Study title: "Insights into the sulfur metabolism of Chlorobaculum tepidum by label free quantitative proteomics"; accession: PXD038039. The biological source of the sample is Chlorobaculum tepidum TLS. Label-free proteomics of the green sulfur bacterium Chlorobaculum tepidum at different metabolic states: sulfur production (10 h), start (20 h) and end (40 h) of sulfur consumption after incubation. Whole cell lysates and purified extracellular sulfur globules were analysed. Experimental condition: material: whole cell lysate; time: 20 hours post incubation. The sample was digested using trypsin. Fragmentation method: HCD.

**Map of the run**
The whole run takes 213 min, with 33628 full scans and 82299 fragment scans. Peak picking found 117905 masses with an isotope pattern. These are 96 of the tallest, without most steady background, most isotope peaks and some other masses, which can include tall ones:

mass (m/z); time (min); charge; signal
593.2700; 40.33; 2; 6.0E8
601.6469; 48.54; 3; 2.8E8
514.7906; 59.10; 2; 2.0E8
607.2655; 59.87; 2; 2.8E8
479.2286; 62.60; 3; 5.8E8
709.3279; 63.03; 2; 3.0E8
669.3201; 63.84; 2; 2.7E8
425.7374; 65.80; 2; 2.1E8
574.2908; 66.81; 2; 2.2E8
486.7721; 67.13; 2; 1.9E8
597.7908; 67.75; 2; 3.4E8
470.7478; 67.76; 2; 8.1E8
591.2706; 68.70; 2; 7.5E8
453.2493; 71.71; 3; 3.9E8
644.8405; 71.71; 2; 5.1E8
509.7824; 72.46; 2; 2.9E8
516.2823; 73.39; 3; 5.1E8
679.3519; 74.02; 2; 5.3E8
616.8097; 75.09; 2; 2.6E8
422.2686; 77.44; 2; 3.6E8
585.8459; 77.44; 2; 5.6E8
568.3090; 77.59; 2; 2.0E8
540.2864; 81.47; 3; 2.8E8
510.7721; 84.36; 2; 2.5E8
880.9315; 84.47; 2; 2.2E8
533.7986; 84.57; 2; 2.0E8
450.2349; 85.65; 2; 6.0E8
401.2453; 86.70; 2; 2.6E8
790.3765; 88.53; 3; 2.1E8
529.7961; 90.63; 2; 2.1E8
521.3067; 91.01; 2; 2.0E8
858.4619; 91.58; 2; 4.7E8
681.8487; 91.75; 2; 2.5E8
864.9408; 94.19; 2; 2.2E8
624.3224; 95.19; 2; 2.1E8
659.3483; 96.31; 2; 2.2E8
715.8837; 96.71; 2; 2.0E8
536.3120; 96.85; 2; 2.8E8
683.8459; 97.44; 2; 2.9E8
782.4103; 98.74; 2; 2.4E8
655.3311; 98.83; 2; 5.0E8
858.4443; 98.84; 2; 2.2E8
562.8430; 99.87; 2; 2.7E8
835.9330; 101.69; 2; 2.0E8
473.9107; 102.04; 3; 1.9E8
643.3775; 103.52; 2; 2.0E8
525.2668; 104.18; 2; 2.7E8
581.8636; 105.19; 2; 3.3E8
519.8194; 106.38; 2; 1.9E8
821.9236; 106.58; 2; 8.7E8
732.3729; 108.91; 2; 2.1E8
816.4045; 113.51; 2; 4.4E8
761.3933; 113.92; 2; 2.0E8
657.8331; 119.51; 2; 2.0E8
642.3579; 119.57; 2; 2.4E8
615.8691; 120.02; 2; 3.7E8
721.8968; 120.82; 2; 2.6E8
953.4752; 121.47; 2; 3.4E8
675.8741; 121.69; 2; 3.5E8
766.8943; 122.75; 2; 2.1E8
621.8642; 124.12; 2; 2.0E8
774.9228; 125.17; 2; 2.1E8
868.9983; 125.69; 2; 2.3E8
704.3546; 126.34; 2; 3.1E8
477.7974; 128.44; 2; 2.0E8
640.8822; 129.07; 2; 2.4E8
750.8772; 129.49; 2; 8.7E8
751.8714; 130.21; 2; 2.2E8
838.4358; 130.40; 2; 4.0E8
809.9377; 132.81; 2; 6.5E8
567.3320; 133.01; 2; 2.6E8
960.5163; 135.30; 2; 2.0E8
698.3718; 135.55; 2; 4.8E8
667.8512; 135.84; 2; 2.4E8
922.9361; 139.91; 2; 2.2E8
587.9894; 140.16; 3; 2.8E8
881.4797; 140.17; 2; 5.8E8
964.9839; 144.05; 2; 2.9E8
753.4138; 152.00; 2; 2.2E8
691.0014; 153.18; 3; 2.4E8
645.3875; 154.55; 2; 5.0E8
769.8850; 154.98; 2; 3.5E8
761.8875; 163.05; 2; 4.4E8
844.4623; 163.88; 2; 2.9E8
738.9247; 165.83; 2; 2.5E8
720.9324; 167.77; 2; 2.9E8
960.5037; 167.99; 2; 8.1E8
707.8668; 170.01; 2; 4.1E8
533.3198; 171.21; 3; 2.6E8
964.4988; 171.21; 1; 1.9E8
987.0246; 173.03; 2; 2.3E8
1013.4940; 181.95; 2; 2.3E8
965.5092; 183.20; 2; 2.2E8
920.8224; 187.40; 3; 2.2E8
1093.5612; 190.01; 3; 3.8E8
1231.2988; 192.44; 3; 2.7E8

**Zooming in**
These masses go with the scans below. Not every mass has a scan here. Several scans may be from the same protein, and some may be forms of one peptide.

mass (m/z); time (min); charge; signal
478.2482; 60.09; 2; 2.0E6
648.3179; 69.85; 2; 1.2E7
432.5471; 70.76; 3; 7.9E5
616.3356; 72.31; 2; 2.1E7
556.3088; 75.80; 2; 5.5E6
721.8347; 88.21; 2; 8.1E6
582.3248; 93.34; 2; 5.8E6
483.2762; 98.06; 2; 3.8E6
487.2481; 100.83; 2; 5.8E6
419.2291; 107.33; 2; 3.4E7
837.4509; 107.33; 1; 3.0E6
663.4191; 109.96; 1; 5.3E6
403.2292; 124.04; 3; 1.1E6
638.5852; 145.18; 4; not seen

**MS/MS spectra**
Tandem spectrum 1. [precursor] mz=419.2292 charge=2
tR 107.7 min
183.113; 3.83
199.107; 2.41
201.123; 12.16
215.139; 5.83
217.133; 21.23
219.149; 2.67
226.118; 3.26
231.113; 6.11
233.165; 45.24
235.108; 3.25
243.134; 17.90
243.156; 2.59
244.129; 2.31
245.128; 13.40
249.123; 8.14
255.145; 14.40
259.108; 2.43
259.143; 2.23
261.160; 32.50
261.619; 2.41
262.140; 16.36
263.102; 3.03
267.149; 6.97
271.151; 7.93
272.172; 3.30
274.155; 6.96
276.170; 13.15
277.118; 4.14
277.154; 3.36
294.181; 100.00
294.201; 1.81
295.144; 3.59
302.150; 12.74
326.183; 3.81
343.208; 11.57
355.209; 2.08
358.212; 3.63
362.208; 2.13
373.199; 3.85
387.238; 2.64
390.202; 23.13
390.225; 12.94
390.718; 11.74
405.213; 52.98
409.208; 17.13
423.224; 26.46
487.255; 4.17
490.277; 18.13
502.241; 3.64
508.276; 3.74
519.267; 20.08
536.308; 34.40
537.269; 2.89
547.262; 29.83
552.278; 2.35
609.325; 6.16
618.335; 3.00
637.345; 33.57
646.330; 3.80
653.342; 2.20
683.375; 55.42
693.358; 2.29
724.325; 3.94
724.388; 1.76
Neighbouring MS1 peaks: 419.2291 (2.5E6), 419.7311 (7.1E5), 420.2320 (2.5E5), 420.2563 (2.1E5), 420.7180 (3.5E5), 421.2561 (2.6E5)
Proposed sequence: GPFIEFK, 99%
Protein: Small ribosomal subunit protein uS19 (rpsS, Q8KAH6)
Fragment annotation:
* 294.18 = y2
* 683.38 = y5
* 405.21 = y3-18
* 536.31 = y4
* 423.22 = y3
* 390.20 = int. FIE
* 276.17 = y2-18
* 302.15 = b3
* 390.72 = y6^2
* 274.16 = a3
* 487.26 = int. PFIE
* 358.21 = int. PFI
* 277.15 = y2-17
* 537.27 = int. FIEF

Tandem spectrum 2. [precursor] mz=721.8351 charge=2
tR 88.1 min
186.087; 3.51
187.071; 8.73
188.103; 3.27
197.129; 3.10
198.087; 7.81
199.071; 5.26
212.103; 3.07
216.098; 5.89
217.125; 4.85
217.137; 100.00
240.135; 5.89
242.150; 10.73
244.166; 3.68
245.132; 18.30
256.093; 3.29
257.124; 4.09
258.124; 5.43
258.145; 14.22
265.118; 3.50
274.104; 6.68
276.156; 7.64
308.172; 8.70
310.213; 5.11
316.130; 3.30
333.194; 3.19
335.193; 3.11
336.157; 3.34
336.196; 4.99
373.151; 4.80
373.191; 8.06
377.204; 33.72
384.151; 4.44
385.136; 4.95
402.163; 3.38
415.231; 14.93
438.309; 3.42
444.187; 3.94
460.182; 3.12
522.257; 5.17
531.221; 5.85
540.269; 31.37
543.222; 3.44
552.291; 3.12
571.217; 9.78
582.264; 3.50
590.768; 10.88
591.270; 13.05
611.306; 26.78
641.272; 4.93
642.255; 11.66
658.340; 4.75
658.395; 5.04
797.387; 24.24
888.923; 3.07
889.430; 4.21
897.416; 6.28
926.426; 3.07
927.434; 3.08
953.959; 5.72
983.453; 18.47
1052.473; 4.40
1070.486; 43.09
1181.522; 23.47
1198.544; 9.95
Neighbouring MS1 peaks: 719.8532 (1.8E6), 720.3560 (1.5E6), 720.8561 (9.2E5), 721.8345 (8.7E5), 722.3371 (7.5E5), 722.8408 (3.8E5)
Proposed sequence: MLQSGEWAYTEK, 99%
Protein: IscU protein (iscU, Q8KB04)
Fragment annotation:
* 217.14 = a2
* 1070.49 = y9
* 377.20 = y3
* 540.27 = y4
* 611.31 = y5
* 797.39 = y6
* 1181.52 = y10-17
* 983.45 = y8
* 245.13 = b2
* 258.15 = y2-18
* 591.27 = y10-17^2
* 590.77 = y10-18^2
* 242.15 = int. LQ
* 1198.54 = y10
* 187.07 = int. GE
* 373.19 = b3
* 198.09 = int. QS-18
* 276.16 = y2
* 274.10 = int. SGE
* 216.10 = int. QS
* 258.12 = int. WA
* 522.26 = y4-18
* 373.15 = int. GEW
* 1052.47 = y9-18
* 444.19 = int. GEWA
* 265.12 = int. YT
* 402.16 = int. QSGE
* 336.16 = int. AYT
* 316.13 = int. EW
* 256.09 = int. SGE-18
* 188.10 = int. QS-28
* 460.18 = int. SGEW
* 927.43 = y7 M+1
* 926.43 = y7

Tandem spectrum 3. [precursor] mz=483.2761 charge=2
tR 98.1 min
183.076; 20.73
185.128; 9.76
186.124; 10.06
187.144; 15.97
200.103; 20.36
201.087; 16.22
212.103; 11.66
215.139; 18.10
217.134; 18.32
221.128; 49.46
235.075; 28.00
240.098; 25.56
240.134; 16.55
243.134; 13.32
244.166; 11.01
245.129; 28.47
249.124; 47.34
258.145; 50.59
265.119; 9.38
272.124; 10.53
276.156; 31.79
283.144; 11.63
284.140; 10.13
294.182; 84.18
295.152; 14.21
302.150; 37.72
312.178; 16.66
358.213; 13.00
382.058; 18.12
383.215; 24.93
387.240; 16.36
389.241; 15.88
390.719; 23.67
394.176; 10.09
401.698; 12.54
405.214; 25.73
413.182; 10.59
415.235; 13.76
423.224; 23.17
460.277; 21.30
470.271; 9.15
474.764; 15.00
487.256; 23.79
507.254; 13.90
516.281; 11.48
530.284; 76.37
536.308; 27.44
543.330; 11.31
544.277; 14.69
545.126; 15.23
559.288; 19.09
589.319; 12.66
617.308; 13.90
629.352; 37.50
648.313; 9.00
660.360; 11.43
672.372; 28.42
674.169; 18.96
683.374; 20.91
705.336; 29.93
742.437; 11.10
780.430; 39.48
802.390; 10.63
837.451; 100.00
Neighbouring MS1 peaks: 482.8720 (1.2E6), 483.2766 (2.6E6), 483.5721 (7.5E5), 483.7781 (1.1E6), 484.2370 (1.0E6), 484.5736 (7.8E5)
Compared with scan 1, this peptide measures about 128.09 Da heavier. The peaks in common include scan 1's y2, y3, y4, y5 and y6^2.
Proposed sequence: KGPFIEFK, 99%
Protein: Small ribosomal subunit protein uS19 (rpsS, Q8KAH6)
Fragment annotation:
* 837.45 = y7
* 294.18 = y2
* 780.43 = y6
* 302.15 = int. GPF
* 672.37 = b6
* 536.31 = y4
* 405.21 = y3-18
* 487.26 = int. PFIE
* 390.72 = y6^2
* 423.22 = y3
* 683.37 = y5
* 474.76 = precursor-17^2
* 415.24 = int. GPFI
* 358.21 = int. PFI
* 543.33 = b5
* 186.12 = b2

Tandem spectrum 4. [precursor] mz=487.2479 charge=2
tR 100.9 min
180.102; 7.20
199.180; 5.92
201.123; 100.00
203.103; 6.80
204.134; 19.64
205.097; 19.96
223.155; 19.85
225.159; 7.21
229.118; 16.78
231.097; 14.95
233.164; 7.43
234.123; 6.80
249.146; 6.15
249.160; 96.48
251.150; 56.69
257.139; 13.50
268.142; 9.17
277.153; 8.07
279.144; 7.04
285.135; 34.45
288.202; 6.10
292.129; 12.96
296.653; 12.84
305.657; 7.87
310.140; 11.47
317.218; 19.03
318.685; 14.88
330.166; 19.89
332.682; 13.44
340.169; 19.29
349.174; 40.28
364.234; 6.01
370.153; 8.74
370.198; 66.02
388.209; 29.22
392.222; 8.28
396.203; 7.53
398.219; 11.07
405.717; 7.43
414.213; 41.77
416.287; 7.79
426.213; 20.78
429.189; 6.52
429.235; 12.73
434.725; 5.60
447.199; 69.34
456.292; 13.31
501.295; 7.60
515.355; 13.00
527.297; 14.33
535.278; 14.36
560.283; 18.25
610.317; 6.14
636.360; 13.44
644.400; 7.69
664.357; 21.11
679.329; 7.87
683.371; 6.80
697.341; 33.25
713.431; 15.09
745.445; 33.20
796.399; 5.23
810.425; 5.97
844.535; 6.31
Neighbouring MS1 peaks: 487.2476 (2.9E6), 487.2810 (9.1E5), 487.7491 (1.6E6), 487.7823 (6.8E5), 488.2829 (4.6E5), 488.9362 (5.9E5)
Proposed sequence: YIHLHFGS, 99%
Protein: IscU protein (iscU, Q8KB04)
Fragment annotation:
* 249.16 = a2
* 447.20 = y4
* 414.21 = b3
* 349.17 = y6^2
* 697.34 = y6
* 388.21 = int. HLH
* 664.36 = b5
* 340.17 = y6-18^2
* 560.28 = y5
* 535.28 = int. HLHF
* 527.30 = b4
* 332.68 = b5^2
* 636.36 = a5
* 292.13 = y3-18
* 310.14 = y3
* 398.22 = int. LHF
* 277.15 = b2
* 679.33 = y6-18
* 501.30 = int. IHLH
* 396.20 = b3-18
* 405.72 = y7^2
* 429.19 = y4-18
* 364.23 = int. IHL
* 810.43 = y7
* 434.73 = b7^2
Looks chimeric with: DITEVVIGK, 2+, precursor 487.28. Ions: y2 204.13, b2 229.12, y3 317.22, b3 330.17, y4 416.29, y5 515.36, y6 644.40, y7 745.45

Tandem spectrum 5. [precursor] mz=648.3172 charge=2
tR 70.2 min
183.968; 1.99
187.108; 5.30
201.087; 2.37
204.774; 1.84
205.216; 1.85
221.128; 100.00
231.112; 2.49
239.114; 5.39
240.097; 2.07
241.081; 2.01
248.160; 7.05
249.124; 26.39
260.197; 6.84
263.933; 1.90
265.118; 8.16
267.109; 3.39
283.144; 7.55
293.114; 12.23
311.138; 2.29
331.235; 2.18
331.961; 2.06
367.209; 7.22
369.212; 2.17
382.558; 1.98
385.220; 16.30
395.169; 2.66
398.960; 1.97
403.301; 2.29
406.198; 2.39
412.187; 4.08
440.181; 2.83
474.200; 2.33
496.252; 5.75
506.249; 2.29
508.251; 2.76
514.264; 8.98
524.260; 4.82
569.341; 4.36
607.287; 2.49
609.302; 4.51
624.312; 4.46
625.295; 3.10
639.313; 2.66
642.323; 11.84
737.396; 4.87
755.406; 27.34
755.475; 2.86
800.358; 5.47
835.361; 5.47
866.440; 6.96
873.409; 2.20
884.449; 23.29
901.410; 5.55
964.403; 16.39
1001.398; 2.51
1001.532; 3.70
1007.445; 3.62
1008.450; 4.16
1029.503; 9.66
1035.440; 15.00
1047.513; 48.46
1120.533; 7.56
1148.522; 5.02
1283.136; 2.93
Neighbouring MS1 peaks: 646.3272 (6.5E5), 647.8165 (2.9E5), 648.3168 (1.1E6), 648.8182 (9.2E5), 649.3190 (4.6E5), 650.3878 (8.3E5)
Proposed sequence: TFYELQEHTK, 99%
Protein: IscU protein (iscU, Q8KB04)
Fragment annotation:
* 221.13 = a2
* 1047.51 = y8
* 755.41 = y6
* 249.12 = b2
* 884.45 = y7
* 385.22 = y3
* 293.11 = int. YE
* 642.32 = y5
* 1029.50 = y8-18
* 514.26 = y4
* 265.12 = int. YE-28
* 283.14 = int. FY-28
* 367.21 = y3-18
* 248.16 = y2
* 866.44 = y7-18
* 496.25 = y4-18
* 239.11 = int. HT
* 737.40 = y6-18
* 524.26 = y8^2
* 624.31 = y5-18
* 412.19 = b3
* 267.11 = int. EH
* 625.30 = y5-17
* 440.18 = int. FYE
* 508.25 = int. LQEH
* 639.31 = precursor-18^2
* 395.17 = int. QEH
* 231.11 = b2-18
* 406.20 = int. YEL
* 311.14 = int. FY

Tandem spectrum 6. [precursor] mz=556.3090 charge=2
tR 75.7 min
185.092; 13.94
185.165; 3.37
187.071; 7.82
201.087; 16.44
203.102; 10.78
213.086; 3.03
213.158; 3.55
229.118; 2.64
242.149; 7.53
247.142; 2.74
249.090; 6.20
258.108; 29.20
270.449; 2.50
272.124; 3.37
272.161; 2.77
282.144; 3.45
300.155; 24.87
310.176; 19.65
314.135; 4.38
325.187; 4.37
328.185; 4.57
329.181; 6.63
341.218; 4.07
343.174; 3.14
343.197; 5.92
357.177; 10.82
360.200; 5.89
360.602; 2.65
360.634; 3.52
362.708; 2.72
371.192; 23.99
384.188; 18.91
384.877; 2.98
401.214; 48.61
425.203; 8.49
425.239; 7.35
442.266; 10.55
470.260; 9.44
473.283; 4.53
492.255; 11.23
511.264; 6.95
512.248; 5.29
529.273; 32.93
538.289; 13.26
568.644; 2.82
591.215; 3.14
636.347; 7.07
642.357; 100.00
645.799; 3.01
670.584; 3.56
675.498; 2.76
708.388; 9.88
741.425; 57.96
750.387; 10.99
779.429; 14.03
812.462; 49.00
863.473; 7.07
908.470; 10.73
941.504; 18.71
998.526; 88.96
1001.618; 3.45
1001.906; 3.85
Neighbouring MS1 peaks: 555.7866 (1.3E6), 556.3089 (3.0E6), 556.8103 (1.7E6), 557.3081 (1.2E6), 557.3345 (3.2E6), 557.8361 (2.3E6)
Proposed sequence: IGEAVLQPER, 99%
Protein: chorismate mutase (CT2224, Q8KAD9)
Fragment annotation:
* 642.36 = y5
* 998.53 = y9
* 741.43 = y6
* 812.46 = y7
* 401.21 = y3
* 529.27 = y4
* 258.11 = int. GEA
* 300.16 = b3
* 371.19 = b4
* 384.19 = y3-17
* 941.50 = y8
* 201.09 = int. EA
* 357.18 = int. GEAV
* 442.27 = a5
* 470.26 = b5
* 187.07 = int. GE
* 242.15 = int. LQ
* 511.26 = y4-18
* 343.20 = a4
* 512.25 = y4-17
* 341.22 = int. VLQ
* 213.16 = int. VL
* 282.14 = b3-18
* 185.17 = int. VL-28
* 272.16 = a3
Looks chimeric with: TTEAAVLDYK, 2+, precursor 555.79. Ions: b2 203.10, y2 310.18, y3 425.20, y4 538.29, y6 708.39, y7 779.43, y8 908.47

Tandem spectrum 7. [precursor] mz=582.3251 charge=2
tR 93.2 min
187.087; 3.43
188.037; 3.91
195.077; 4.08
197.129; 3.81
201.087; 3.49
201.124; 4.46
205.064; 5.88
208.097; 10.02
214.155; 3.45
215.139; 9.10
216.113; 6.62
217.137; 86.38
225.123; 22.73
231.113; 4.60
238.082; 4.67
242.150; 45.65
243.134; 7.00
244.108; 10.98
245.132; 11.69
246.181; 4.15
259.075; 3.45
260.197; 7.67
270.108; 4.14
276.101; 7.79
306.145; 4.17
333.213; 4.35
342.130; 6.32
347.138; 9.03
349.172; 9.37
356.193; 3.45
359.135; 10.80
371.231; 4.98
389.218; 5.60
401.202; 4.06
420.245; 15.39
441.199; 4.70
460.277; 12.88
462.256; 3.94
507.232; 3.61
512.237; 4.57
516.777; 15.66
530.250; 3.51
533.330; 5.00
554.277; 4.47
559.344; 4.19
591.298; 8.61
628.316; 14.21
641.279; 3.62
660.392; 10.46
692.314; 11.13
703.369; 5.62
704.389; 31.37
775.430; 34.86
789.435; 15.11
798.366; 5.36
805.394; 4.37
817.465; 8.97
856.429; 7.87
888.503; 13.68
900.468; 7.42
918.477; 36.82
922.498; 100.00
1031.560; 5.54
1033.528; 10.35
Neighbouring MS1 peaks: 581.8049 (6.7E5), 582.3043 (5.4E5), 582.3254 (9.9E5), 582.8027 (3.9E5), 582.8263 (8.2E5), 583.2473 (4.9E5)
Proposed sequence: LQFAGNISSVK, 99%
Protein: chorismate mutase (CT2224, Q8KAD9)
Fragment annotation:
* 922.50 = y9
* 242.15 = b2
* 918.48 = b9
* 775.43 = y8
* 704.39 = y7
* 225.12 = b2-17
* 516.78 = y10-18^2
* 420.25 = y4
* 1033.53 = y10-17
* 389.22 = b3
* 533.33 = y5
* 201.12 = int. IS
* 333.21 = y3
* 246.18 = y2
* 356.19 = int. AGNI
* 214.16 = a2
Looks chimeric with: MIEETVAELK, 2+, precursor 581.80. Ions: b2 245.13, y2 260.20, y4 460.28, y5 559.34, y6 660.39, y7 789.44, y9 1031.56

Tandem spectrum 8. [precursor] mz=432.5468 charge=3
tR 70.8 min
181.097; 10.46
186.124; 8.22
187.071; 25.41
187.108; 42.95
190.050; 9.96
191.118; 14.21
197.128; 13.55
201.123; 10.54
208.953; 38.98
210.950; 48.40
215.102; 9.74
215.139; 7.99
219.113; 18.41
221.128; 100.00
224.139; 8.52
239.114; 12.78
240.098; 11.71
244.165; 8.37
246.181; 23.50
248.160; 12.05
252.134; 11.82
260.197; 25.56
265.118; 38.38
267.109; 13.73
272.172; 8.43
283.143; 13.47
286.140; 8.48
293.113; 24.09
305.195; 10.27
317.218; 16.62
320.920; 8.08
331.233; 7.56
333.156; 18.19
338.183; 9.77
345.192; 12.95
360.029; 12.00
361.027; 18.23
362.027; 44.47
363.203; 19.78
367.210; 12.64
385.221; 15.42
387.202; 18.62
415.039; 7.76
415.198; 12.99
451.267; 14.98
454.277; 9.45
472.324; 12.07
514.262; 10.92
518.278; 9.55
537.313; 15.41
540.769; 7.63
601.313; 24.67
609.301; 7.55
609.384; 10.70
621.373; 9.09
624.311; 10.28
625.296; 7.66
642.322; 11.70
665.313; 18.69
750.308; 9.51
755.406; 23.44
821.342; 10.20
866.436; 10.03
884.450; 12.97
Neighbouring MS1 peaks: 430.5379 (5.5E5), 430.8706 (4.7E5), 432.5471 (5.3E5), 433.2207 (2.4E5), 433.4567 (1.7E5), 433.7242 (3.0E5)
Same neutral mass as scan 5, at another charge. The peaks in common include scan 5's y2, y3, y4, y5, y6 and y7.
Proposed sequence: TFYELQEHTK, 99%
Protein: IscU protein (iscU, Q8KB04)
Fragment annotation:
* 221.13 = a2
* 755.41 = y6
* 385.22 = y3
* 884.45 = y7
* 367.21 = y3-18
* 248.16 = y2
* 642.32 = y5
* 514.26 = y4
* 624.31 = y5-18
* 866.44 = y7-18
* 625.30 = y5-17

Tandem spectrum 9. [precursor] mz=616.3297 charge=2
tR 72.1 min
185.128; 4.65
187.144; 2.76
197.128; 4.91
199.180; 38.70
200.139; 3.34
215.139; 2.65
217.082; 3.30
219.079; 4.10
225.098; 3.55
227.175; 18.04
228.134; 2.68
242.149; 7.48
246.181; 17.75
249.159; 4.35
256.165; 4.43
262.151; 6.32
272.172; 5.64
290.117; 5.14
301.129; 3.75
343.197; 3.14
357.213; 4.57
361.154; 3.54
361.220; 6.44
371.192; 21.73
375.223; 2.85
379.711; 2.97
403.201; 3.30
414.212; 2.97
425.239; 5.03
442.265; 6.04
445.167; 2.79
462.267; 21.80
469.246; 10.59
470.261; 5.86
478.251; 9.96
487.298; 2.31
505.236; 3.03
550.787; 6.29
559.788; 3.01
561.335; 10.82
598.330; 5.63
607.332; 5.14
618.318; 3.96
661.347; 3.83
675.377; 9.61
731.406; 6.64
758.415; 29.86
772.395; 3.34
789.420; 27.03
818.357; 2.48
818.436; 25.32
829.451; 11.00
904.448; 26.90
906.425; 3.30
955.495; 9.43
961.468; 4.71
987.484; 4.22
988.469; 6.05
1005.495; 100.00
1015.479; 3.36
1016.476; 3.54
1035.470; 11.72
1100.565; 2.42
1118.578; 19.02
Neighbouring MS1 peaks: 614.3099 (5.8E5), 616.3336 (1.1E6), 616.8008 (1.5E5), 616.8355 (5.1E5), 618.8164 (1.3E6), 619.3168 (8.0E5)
Proposed sequence: IYHSILNESR, 90%
Protein: chorismate mutase (CT2224, Q8KAD9)
Fragment annotation:
* 818.44 = y7
* 469.25 = y8-18^2
* 478.25 = y8^2
* 955.50 = y8
* 731.41 = y6
* 262.15 = y2
* 249.16 = a2
* 618.32 = y5
* 505.24 = y4
* 559.79 = y9^2
* 414.21 = b3
Looks chimeric with: ILTDNNVTSVR, 2+, precursor 616.34. Ions: b2 227.18, y3 361.22, y4 462.27, y5 561.34, y6 675.38, y7 789.42, y8 904.45, y9 1005.50, y10 1118.58

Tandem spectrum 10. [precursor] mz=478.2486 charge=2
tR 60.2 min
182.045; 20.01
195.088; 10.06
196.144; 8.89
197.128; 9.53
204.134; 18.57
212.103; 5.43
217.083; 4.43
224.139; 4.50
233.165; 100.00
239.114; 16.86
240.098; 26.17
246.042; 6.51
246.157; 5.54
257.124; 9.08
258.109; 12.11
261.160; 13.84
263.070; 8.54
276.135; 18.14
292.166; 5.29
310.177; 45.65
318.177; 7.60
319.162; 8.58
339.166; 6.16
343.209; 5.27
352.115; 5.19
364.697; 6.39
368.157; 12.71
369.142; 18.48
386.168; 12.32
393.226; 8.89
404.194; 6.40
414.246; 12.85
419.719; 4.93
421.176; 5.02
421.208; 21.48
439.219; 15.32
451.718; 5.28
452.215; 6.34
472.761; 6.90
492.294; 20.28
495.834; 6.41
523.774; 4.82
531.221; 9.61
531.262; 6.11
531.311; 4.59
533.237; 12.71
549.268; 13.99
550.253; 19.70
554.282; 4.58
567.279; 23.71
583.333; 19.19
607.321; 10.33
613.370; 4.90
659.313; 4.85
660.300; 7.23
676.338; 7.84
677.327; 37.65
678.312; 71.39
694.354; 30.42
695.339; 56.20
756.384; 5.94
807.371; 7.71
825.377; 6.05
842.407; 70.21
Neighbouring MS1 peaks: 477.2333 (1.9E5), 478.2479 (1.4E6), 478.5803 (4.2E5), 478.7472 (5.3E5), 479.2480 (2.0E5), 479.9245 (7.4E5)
Proposed sequence: LFQQEYK, 99%
Protein: chorismate mutase (CT2224, Q8KAD9)
Fragment annotation:
* 233.17 = a2
* 678.31 = y5-17
* 842.41 = y6
* 695.34 = y5
* 310.18 = y2
* 677.33 = y5-18
* 240.10 = int. QE-18
* 567.28 = y4
* 421.21 = y3-18
* 550.25 = y4-17
* 276.14 = int. FQ
* 439.22 = y3
* 549.27 = y4-18
* 261.16 = b2
* 368.16 = int. QQE-18
* 533.24 = int. FQQE
* 386.17 = int. QQE
* 258.11 = int. QE
* 257.12 = int. QQ
* 404.19 = int. FQQ
* 339.17 = y5-18^2
* 825.38 = y6-17
* 292.17 = y2-18
Looks chimeric with: DM[Oxidation]SDVFAR, 2+, precursor 478.71. Ions: y2 246.16, b2 263.07, y3 393.23, y4 492.29, y5 607.32, y6 694.35

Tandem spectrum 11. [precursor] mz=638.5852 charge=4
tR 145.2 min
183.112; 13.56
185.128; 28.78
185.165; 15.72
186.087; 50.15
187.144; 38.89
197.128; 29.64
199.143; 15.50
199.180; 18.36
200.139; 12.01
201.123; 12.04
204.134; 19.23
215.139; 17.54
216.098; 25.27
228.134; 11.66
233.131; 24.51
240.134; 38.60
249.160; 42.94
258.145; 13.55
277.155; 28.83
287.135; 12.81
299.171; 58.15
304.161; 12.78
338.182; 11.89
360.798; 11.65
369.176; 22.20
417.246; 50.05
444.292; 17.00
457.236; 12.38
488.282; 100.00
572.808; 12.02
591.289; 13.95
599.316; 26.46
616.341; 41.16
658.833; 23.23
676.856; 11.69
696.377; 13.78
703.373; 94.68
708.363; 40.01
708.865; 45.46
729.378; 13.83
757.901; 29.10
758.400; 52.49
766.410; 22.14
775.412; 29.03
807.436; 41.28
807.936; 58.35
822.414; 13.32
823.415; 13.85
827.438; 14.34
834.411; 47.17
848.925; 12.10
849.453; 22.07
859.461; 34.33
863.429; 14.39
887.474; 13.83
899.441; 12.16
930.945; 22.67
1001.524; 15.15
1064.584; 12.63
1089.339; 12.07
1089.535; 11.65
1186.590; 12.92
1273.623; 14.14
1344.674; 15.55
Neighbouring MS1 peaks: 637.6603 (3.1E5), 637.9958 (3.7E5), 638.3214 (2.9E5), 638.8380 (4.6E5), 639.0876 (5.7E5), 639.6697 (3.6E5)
Proposed sequence: EKEVLINVLAHTDSPAMSQALER, 90%
Protein: chorismate mutase (CT2224, Q8KAD9)
Fragment annotation:
* 488.28 = y4
* 703.37 = y6
* 417.25 = y3
* 834.41 = y7
* 616.34 = y5
* 240.13 = b2-18
* 859.46 = b16^2
* 775.41 = b14^2
* 599.32 = y5-17
* 369.18 = b3-18
* 766.41 = b14-18^2
* 863.43 = y16^2
* 258.15 = b2
* 287.14 = y2-17
* 304.16 = y2
* 1089.54 = y10

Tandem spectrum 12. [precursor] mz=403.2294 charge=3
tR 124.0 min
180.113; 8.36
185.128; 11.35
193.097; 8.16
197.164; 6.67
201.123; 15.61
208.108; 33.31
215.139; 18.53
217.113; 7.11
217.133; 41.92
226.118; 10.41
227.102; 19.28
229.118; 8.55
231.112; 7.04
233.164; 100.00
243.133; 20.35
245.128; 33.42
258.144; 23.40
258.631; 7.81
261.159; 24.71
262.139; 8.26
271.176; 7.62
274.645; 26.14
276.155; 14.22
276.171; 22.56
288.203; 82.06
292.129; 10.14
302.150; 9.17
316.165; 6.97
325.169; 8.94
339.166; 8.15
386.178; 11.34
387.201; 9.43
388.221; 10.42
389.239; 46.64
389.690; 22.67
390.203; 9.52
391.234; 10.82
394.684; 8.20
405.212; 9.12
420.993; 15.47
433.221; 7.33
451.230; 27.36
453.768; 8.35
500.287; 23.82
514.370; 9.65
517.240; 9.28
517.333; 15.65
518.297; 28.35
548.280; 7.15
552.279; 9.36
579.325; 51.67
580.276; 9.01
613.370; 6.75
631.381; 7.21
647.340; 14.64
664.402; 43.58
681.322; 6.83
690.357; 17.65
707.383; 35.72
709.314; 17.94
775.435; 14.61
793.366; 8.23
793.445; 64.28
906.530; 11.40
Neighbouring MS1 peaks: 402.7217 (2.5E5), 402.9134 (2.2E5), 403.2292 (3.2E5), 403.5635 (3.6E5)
Against scan 1, the neutral mass is about 370.22 Da heavier. Recurring here: scan 1's b3. Shifted by that mass: that scan's y2 to 664.40 (y5 here), y3 to 793.45 (y6 here), y4 to 906.53 (y7 here).
Proposed sequence: GPFIEFKLEK, 99%
Protein: Small ribosomal subunit protein uS19 (rpsS, Q8KAH6)
Fragment annotation:
* 793.45 = y6
* 389.24 = y3
* 664.40 = y5
* 518.30 = y8-18^2
* 258.14 = y2-18
* 517.33 = y4
* 775.44 = y6-18
* 276.16 = y2
* 906.53 = y7
* 388.22 = y6-18^2
* 390.20 = int. FIE
* 387.20 = int. EFK-18
* 302.15 = b3
* 405.21 = int. EFK
* 453.77 = y7^2

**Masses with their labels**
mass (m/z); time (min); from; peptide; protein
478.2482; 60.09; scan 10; LFQQEYK; chorismate mutase (Q8KAD9)
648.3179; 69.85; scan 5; TFYELQEHTK; iscU
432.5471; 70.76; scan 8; TFYELQEHTK; iscU
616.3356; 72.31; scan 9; IYHSILNESR; chorismate mutase (Q8KAD9)
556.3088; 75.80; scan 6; IGEAVLQPER; chorismate mutase (Q8KAD9)
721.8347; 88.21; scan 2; MLQSGEWAYTEK; iscU
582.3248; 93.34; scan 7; LQFAGNISSVK; chorismate mutase (Q8KAD9)
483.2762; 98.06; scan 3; KGPFIEFK; rpsS
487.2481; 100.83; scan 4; YIHLHFGS; iscU
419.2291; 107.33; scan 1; GPFIEFK; rpsS
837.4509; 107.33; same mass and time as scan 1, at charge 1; GPFIEFK; rpsS
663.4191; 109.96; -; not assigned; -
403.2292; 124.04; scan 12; GPFIEFKLEK; rpsS
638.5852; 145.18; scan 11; EKEVLINVLAHTDSPAMSQALER; chorismate mutase (Q8KAD9)

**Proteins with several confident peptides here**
- Scans 1, 3 and 12: 3 peptides of Small ribosomal subunit protein uS19 (rpsS, Q8KAH6). These scans cover residues 7-17 of its 98 residues.
- Scans 2, 4, 5 and 8: 3 peptides of IscU protein (iscU, Q8KB04). These scans cover residues 1-12, 168-177 and 196-203 of its 203 residues.
- Scans 6, 7, 9, 10 and 11: 5 peptides of chorismate mutase (CT2224, Q8KAD9). These scans cover residues 37-47 and 50-99 of its 108 residues.